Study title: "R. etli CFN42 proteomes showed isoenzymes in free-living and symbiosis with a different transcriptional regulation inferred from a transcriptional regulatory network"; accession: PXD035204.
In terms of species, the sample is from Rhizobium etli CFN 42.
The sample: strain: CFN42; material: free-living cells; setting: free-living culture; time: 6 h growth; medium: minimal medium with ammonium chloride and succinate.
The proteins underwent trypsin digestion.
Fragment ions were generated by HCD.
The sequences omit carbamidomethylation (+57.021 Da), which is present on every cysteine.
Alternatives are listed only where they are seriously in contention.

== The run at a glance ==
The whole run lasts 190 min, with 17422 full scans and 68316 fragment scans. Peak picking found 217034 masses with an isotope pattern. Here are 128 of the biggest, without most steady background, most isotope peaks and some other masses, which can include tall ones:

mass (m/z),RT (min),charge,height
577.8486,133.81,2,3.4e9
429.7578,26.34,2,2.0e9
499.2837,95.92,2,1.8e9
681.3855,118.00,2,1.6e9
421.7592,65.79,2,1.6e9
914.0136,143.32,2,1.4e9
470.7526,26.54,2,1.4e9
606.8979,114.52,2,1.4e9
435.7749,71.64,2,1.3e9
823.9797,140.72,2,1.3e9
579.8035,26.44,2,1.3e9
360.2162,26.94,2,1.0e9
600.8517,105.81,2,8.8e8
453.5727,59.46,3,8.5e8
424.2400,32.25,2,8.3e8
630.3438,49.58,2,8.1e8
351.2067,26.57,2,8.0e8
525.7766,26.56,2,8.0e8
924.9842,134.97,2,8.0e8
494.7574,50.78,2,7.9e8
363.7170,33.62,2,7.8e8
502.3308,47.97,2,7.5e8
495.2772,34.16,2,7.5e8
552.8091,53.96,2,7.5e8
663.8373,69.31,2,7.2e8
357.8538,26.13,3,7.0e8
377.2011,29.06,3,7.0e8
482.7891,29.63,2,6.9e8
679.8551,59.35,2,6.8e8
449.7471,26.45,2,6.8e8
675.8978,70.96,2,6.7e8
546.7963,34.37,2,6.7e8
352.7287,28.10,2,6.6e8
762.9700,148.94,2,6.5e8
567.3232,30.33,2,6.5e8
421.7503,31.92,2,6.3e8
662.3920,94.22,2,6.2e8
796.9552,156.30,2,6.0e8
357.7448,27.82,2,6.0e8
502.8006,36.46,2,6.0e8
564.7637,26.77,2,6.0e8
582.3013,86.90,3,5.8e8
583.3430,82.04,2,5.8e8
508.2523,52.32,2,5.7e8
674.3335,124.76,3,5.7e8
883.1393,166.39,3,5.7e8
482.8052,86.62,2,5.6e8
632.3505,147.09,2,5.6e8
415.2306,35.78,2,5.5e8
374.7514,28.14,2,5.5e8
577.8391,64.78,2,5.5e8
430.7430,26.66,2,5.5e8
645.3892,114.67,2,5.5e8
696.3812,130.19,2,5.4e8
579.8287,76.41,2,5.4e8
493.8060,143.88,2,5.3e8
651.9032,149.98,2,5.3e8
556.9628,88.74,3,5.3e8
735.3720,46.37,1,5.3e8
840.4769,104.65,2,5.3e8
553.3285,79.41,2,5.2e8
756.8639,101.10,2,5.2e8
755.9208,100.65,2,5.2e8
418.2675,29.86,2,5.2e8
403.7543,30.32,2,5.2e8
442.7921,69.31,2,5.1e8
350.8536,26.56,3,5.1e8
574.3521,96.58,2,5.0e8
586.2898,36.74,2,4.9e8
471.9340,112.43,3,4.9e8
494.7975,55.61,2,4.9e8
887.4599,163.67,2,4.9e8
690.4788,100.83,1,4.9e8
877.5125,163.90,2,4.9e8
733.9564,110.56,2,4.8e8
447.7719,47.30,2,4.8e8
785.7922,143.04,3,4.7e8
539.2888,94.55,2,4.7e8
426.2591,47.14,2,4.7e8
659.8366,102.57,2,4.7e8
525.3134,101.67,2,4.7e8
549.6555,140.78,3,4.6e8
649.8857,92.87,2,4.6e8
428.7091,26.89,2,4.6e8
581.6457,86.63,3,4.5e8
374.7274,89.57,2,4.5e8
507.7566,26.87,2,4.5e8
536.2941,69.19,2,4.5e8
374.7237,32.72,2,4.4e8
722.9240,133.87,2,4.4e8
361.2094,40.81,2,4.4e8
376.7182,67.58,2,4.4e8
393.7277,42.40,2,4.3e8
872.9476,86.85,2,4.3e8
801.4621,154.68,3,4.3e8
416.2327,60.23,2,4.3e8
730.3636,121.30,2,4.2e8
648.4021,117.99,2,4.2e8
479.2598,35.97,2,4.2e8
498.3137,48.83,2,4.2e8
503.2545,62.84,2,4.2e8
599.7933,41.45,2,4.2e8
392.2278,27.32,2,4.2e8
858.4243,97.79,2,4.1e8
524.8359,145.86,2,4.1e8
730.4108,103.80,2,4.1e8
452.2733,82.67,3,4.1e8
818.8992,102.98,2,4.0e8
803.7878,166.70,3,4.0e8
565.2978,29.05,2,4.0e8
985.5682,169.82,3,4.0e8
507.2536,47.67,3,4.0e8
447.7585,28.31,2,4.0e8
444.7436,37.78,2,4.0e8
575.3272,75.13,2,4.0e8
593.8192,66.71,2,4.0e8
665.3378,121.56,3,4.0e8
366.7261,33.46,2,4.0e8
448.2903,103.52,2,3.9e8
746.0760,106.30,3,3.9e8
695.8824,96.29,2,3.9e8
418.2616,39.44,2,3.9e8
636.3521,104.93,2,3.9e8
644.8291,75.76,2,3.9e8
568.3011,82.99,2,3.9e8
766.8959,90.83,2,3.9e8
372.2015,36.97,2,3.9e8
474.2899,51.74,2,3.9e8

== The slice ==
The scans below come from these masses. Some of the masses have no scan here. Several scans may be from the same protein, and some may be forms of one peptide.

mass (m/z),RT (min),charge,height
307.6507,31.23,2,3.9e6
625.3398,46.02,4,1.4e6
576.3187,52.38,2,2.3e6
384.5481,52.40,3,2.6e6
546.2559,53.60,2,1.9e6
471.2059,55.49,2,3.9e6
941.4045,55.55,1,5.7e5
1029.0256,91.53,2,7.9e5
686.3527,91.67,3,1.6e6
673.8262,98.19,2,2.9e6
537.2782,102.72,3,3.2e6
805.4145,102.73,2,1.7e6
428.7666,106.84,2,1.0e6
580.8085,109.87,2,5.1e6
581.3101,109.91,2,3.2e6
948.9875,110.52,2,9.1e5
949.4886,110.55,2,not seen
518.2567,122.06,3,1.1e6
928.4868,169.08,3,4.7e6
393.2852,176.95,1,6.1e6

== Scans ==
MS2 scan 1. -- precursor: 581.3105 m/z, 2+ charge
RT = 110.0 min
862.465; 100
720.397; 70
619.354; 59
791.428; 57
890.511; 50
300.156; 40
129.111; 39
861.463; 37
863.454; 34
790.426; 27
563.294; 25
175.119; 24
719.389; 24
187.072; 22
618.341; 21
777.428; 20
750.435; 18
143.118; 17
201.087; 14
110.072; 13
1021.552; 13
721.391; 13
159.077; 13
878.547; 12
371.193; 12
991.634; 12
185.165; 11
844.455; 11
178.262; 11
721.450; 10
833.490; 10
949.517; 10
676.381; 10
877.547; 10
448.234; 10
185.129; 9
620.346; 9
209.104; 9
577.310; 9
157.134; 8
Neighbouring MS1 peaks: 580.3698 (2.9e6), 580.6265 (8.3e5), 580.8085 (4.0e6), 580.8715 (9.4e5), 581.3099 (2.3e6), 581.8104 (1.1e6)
Ions assigned:
175.119 y1
448.234 y4
618.341 y6
719.389 y7
790.426 y8
861.463 y9
187.072 b2
300.156 b3
371.193 b4
159.077 a2
720.397 y7 M+1
791.428 y8 M+1
862.465 y9 M+1
Candidate: DAIAATGLAAMR selected as M+1 (confidence 99%)

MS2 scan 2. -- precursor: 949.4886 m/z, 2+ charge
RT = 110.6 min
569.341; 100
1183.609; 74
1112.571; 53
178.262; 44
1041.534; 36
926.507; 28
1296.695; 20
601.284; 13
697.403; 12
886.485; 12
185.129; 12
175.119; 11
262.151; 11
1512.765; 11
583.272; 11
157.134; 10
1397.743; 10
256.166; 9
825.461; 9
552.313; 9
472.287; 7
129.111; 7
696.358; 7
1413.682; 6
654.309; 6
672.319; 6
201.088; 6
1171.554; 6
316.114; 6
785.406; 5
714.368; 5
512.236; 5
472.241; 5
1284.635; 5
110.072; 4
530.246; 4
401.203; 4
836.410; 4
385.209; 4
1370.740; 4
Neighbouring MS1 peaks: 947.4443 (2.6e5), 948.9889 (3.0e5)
Ions assigned:
175.119 y1
262.151 y2
472.287 y4
569.341 y5
697.403 y6
825.461 y7
926.507 y8
1041.534 y9
1112.571 y10
1183.609 y11
1296.695 y12
1397.743 y13
1512.765 y14
185.129 b2
256.166 b3
385.209 b4
601.284 b6
714.368 b7
785.406 b8
552.313 y5-NH3
583.272 b6-H2O
696.358 b7-H2O
157.134 a2
201.088 internal AE
316.114 internal AED
401.203 internal DTLA
Candidate: ALAEDTLAADTQQPPLSR selected as M+1 (confidence 99%)

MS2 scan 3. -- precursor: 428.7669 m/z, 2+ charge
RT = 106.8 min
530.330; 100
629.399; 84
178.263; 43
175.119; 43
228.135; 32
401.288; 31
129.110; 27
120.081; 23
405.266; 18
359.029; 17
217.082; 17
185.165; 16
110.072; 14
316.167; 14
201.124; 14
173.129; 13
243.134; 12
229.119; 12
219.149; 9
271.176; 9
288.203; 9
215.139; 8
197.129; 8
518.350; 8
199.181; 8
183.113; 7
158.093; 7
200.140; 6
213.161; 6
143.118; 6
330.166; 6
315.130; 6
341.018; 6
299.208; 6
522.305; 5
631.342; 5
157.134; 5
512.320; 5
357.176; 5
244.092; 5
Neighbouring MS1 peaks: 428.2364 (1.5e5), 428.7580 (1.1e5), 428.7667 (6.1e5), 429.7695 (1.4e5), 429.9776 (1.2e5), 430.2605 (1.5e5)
Ions assigned:
175.119 y1
629.399 y5
228.135 b2
357.176 b3
158.093 y1-NH3
200.140 a2
Candidate: NIELLVR (confidence 65%)

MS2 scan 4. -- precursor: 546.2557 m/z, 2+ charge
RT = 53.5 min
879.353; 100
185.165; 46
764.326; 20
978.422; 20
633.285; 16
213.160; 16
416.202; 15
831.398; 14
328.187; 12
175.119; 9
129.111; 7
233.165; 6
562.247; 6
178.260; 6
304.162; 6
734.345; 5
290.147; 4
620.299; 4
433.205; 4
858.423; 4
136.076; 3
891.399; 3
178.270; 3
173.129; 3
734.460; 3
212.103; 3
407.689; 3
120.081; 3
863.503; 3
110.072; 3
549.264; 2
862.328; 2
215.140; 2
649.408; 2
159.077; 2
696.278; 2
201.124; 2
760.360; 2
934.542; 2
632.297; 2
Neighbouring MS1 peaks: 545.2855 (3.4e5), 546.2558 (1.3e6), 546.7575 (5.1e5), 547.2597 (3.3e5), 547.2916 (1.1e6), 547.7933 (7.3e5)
Ions assigned:
175.119 y1
304.162 y2
433.205 y3
562.247 y4
633.285 y5
764.326 y6
879.353 y7
978.422 y8
213.160 b2
328.187 b3
862.328 y7-NH3
185.165 a2
Candidate: IVDMAEEER (confidence 99%)

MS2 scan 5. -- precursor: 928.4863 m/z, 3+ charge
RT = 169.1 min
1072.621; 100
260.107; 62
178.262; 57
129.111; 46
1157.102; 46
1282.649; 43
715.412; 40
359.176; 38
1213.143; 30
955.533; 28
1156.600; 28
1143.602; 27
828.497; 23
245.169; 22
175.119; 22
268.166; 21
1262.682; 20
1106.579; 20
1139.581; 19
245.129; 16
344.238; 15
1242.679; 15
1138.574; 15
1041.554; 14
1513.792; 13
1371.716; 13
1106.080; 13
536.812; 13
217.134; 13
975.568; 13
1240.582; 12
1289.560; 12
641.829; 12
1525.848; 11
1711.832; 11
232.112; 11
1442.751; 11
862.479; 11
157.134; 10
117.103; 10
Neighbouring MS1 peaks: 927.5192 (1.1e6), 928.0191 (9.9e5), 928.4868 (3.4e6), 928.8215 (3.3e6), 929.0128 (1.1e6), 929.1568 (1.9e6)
Ions assigned:
175.119 y1
715.412 y7
828.497 y8
975.568 y9
1072.621 y10
536.812 y10++
1525.848 y14
955.533 y17++
1041.554 y19++
1106.080 y20++
1156.600 y21++
1213.143 y22++
1262.682 y23++
260.107 b2
359.176 b3
1711.832 b15
1139.581 b21-H2O++
232.112 a2
217.134 internal PF-CO
245.129 internal PF
1106.579 y20++ M+1
1157.102 y21++ M+1
Candidate: VCVLTEGDIRDPDLQPFIGGLAIER (confidence 99%)

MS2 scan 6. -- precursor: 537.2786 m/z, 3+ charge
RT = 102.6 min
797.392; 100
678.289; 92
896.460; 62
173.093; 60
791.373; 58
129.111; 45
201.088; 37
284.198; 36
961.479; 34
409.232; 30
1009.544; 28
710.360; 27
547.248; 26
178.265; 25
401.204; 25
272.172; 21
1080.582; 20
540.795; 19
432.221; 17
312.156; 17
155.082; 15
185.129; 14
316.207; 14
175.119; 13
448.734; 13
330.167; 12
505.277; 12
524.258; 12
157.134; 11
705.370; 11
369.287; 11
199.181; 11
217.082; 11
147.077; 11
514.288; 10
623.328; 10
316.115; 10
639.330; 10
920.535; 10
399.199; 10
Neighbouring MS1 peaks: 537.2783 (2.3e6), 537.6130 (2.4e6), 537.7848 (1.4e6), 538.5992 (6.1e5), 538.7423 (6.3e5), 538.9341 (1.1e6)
Ions assigned:
175.119 y1
272.172 y2
409.232 y3
524.258 y4
623.328 y5
710.360 y6
797.392 y7
399.199 y7++
896.460 y8
448.734 y8++
1009.544 y9
505.277 y9++
1080.582 y10
540.795 y10++
705.370 y13++
201.088 b2
316.115 b3
173.093 a2
157.134 internal LA-CO
185.129 internal LA
217.082 internal DT
312.156 internal DTL-H2O
330.167 internal DTL
401.204 internal DTLA
Candidate: AEDTLALVSSVDHPR (confidence 99%)
Likely co-fragmented peptide: LGLIMDAGER (2+), giving b3 284.198, y4 432.221, y5 547.248, y6 678.289, y7 791.373, y9 961.479

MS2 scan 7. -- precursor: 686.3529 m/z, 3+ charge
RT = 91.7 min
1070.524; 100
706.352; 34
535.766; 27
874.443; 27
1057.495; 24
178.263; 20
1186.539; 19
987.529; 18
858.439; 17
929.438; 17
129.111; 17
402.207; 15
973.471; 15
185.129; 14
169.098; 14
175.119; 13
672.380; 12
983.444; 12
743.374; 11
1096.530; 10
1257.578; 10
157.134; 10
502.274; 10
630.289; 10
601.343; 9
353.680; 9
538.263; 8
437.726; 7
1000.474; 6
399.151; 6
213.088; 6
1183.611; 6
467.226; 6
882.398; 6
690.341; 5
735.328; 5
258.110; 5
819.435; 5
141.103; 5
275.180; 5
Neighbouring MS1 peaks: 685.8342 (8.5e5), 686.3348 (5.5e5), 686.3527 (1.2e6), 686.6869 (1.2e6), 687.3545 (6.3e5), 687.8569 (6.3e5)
Ions assigned:
175.119 y1
502.274 y4
601.343 y5
672.380 y6
858.439 y8
973.471 y9
1070.524 y10
535.766 y10++
1183.611 y11
169.098 b2
706.352 b8
874.443 b10
987.529 b11
141.103 a2
157.134 internal AI-CO
185.129 internal AI
213.088 internal PD
258.110 internal GEA
399.151 internal PDGE
538.263 internal PASGPQ
Candidate: PAPASGPQPAIPDGEAVQQAR (confidence 99%)

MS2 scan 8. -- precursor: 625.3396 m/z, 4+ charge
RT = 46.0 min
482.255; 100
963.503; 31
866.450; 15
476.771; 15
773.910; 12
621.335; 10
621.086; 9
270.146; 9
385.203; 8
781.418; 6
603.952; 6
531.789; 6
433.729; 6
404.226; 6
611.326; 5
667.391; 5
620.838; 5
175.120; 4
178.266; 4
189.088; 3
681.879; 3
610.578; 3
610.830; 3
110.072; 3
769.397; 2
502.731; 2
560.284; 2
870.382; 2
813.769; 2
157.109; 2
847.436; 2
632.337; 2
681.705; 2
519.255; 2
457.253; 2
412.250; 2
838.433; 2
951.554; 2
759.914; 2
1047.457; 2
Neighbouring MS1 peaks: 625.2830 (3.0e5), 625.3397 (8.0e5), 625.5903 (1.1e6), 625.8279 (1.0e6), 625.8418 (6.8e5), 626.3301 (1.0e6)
Ions assigned:
175.120 y1
457.253 y4
667.391 y6
412.250 y7++
476.771 y8++
681.879 y12++
781.418 y21+++
773.910 b14++
838.433 b15++
611.326 b16+++
157.109 y1-H2O
560.284 b10-NH3++
620.838 parent-H2O++++
621.086 parent-NH3++++
621.335 parent-NH3++++ M+1
Candidate: RPAAQAQQERPIAEERPLPGQR (confidence 90%)
Likely co-fragmented peptide: TSVPPHIDAGTR (2+), giving b2 189.088, y4 404.226, y5 519.255, y6 632.337, y7 769.397, b8 847.436, y8 866.450, y9 963.503

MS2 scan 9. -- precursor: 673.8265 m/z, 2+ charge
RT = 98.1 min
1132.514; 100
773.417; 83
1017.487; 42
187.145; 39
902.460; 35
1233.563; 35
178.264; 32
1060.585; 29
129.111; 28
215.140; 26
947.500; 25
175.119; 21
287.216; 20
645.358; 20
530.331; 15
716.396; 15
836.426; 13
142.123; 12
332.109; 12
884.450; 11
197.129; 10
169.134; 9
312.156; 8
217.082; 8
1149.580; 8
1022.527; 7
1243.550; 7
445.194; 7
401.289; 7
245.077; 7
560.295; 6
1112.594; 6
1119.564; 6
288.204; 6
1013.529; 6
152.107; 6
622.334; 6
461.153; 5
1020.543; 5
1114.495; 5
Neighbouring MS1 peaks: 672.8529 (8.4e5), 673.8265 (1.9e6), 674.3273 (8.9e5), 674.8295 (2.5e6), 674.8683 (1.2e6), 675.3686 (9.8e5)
Ions assigned:
175.119 y1
288.204 y2
401.289 y3
530.331 y4
645.358 y5
716.396 y6
773.417 y7
902.460 y8
1017.487 y9
1132.514 y10
1233.563 y11
215.140 b2
445.194 b4
884.450 y8-H2O
1114.495 y10-H2O
197.129 b2-H2O
312.156 b3-H2O
187.145 a2
217.082 internal TD
245.077 internal DE
332.109 internal TDD
461.153 internal TDDE
Candidate: LTDDEGADELLR (confidence 99%)

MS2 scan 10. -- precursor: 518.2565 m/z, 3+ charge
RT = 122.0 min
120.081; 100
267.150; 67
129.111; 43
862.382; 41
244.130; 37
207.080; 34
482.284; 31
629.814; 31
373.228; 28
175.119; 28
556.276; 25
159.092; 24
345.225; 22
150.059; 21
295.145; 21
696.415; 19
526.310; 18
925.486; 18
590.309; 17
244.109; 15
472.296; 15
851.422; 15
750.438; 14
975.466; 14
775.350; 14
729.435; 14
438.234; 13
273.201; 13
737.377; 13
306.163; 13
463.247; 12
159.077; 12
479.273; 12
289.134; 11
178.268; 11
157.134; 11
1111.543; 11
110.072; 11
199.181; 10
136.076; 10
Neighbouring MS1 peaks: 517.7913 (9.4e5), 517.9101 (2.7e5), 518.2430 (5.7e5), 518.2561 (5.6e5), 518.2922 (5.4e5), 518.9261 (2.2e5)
Ions assigned:
175.119 y1
345.225 y3
482.284 y4
696.415 y6
925.486 y8
463.247 y8++
1111.543 y10
556.276 y10++
629.814 y11++
295.145 b2
267.150 a2
110.072 imm. H
120.081 imm. F
Candidate: FFFGENDTIHGLR (confidence 99%)

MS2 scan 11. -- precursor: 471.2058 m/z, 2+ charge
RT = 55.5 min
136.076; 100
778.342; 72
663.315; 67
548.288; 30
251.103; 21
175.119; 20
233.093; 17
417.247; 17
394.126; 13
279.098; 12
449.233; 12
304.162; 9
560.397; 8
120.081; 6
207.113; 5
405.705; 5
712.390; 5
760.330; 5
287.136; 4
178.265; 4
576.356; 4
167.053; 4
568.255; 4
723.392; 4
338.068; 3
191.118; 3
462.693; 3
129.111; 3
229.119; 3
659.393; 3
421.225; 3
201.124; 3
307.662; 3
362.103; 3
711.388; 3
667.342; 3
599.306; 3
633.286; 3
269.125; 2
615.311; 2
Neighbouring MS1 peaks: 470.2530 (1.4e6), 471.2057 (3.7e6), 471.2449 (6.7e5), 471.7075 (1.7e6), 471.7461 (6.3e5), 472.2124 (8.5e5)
Ions assigned:
175.119 y1
304.162 y2
417.247 y3
548.288 y4
663.315 y5
778.342 y6
279.098 b2
394.126 b3
287.136 y2-NH3
760.330 y6-H2O
251.103 a2
462.693 parent-NH3++
362.103 internal DDM
136.076 imm. Y
Candidate: YDDMIER (confidence 99%)

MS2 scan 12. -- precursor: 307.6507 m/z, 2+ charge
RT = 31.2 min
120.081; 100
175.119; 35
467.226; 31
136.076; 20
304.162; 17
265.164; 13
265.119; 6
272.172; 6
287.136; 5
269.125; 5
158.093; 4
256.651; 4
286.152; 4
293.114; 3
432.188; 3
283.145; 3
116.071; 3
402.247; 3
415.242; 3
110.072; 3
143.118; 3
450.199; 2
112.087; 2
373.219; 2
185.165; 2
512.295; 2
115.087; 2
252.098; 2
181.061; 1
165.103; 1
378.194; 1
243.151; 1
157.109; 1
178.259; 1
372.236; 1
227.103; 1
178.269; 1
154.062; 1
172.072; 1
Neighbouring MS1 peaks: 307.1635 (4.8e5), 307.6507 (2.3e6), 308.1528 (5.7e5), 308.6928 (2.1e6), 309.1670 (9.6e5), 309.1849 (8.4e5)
Ions assigned: no ion series assigned
Candidate: unassigned

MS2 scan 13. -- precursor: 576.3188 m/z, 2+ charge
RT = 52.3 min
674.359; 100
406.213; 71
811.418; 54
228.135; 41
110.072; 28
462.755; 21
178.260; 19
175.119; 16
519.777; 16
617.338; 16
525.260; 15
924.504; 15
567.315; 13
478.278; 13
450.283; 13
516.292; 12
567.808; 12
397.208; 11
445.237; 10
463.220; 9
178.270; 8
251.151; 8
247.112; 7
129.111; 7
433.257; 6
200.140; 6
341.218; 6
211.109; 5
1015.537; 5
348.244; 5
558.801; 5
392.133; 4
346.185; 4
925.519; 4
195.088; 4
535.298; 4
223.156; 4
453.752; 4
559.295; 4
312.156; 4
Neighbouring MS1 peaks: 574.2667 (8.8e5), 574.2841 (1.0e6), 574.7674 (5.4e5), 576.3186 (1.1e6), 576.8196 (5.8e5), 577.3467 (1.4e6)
Ions assigned:
175.119 y1
346.185 y3
516.292 y5
617.338 y6
674.359 y7
811.418 y8
406.213 y8++
924.504 y9
462.755 y9++
519.777 y10++
228.135 b2
341.218 b3
478.278 b4
535.298 b5
397.208 y8-H2O++
453.752 y9-H2O++
211.109 b2-NH3
200.140 a2
450.283 a4
567.315 parent-H2O++
567.808 parent-NH3++
195.088 internal HG
223.156 internal LH-CO
251.151 internal LH
110.072 imm. H
Candidate: LNLHGTGLGNR (confidence 99%)

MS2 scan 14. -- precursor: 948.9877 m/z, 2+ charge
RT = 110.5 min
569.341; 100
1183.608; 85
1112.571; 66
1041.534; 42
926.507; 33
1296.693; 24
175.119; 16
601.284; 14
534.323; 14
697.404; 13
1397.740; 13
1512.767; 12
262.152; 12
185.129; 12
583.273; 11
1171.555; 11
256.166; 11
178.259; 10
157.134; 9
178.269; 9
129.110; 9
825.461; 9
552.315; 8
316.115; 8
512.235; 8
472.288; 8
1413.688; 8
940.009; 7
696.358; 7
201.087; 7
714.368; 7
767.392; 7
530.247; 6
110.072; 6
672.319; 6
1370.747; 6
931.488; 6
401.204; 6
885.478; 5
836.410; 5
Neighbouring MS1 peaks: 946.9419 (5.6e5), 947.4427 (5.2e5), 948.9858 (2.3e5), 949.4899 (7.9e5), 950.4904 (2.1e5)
Ions assigned:
175.119 y1
262.152 y2
472.288 y4
569.341 y5
697.404 y6
825.461 y7
926.507 y8
1041.534 y9
1112.571 y10
1183.608 y11
1296.693 y12
1397.740 y13
1512.767 y14
185.129 b2
256.166 b3
601.284 b6
714.368 b7
552.315 y5-NH3
583.273 b6-H2O
696.358 b7-H2O
767.392 b8-H2O
157.134 a2
201.087 internal AE
316.115 internal AED
401.204 internal DTLA
Candidate: ALAEDTLAADTQQPPLSR (confidence 99%)

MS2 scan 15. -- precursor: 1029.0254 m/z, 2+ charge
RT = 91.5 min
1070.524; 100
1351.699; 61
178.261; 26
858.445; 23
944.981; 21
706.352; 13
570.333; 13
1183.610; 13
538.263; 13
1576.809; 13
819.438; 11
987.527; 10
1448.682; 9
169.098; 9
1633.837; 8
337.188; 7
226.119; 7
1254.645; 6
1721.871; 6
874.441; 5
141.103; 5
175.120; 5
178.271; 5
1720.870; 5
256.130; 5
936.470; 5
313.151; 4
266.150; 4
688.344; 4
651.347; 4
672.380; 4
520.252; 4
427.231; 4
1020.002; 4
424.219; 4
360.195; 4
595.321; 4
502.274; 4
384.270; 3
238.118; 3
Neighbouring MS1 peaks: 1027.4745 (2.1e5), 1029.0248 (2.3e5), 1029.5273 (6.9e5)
Same neutral mass as scan 7, in a different charge state and at about the same time. Recurring here: scan 7's b10, b11, y1, y4, y6, y8, y10 and y11.
Ions assigned:
175.120 y1
502.274 y4
672.380 y6
858.445 y8
1070.524 y10
1183.610 y11
1254.645 y12
1351.699 y13
1576.809 y15
1633.837 y16
1720.870 y17
944.981 y19++
169.098 b2
266.150 b3
337.188 b4
424.219 b5
706.352 b8
874.441 b10
987.527 b11
936.470 y19-NH3++
688.344 b8-H2O
141.103 a2
226.119 internal PQ
238.118 internal PAS-H2O
256.130 internal PAS
313.151 internal PASG
427.231 internal AVQQ
538.263 internal PASGPQ
1721.871 y17 M+1
Candidate: PAPASGPQPAIPDGEAVQQAR (confidence 99%)

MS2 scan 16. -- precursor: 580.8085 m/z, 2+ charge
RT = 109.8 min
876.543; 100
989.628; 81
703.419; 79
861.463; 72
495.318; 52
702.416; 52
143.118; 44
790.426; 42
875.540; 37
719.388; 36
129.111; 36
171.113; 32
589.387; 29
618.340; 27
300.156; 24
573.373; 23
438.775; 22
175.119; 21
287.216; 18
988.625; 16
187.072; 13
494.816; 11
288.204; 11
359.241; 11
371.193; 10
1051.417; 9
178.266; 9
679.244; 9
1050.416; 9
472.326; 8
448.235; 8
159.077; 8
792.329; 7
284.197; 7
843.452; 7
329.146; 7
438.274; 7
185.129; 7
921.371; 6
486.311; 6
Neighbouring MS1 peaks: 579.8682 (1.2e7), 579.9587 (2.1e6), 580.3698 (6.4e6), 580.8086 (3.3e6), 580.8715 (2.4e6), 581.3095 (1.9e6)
Ions assigned:
175.119 y1
448.235 y4
618.340 y6
719.388 y7
790.426 y8
861.463 y9
187.072 b2
300.156 b3
371.193 b4
843.452 y9-H2O
159.077 a2
Candidate: DAIAATGLAAMR (confidence 99%)

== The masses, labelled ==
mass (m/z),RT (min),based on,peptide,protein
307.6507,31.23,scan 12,unlabelled,-
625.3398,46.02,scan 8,RPAAQAQQERPIAEERPLPGQR,Type-4 uracil-DNA glycosylase (Q2KAM9)
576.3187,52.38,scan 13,LNLHGTGLGNR,Probable hydroxypyruvate isomerase protein (Q2K7P8)
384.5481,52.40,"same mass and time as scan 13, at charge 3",LNLHGTGLGNR,Probable hydroxypyruvate isomerase protein (Q2K7P8)
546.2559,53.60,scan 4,IVDMAEEER,Probable hydroxypyruvate isomerase protein (Q2K7P8)
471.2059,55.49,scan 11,YDDMIER,Hypothetical conserved protein (Q2KA17)
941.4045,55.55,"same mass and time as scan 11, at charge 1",YDDMIER,Hypothetical conserved protein (Q2KA17)
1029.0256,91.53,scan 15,PAPASGPQPAIPDGEAVQQAR,Type-4 uracil-DNA glycosylase (Q2KAM9)
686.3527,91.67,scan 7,PAPASGPQPAIPDGEAVQQAR,Type-4 uracil-DNA glycosylase (Q2KAM9)
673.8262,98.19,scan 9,LTDDEGADELLR,Probable hydroxypyruvate isomerase protein (Q2K7P8)
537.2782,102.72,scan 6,AEDTLALVSSVDHPR,Probable hydroxypyruvate isomerase protein (Q2K7P8)
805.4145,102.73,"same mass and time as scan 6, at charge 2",AEDTLALVSSVDHPR,Probable hydroxypyruvate isomerase protein (Q2K7P8)
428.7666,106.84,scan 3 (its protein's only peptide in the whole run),NIELLVR (uncertain),"Sensory/regulatory protein RpfC (Q2K5H4), if the peptide is right (rests on one peptide)"
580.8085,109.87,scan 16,DAIAATGLAAMR,Hypothetical conserved protein (Q2KA17)
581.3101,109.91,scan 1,DAIAATGLAAMR selected as M+1,Hypothetical conserved protein (Q2KA17)
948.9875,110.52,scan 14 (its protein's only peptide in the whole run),ALAEDTLAADTQQPPLSR,Probable arsenical pump membrane protein (Q2KCM1) (rests on one peptide)
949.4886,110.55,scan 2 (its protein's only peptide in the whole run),ALAEDTLAADTQQPPLSR selected as M+1,Probable arsenical pump membrane protein (Q2KCM1) (rests on one peptide)
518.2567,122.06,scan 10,FFFGENDTIHGLR,Type-4 uracil-DNA glycosylase (Q2KAM9)
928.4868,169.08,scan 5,VCVLTEGDIRDPDLQPFIGGLAIER,Hypothetical conserved protein (Q2KA17)
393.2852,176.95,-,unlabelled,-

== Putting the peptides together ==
- Scans 1, 5, 11 and 16: 3 peptides of Hypothetical conserved protein (RHE_CH01516, Q2KA17). These scans cover residues 539-570 and 582-593 of its 615 residues.
- Scans 4, 6, 9 and 13: 4 peptides of Probable hydroxypyruvate isomerase protein (RHE_CH02358, Q2K7P8). These scans cover residues 69-80, 97-107, 132-140 and 162-176 of its 264 residues.
- Scans 7, 8, 10 and 15: 3 peptides of Type-4 uracil-DNA glycosylase (RHE_CH01302, Q2KAM9). These scans cover residues 47-68, 80-100 and 232-244 of its 297 residues.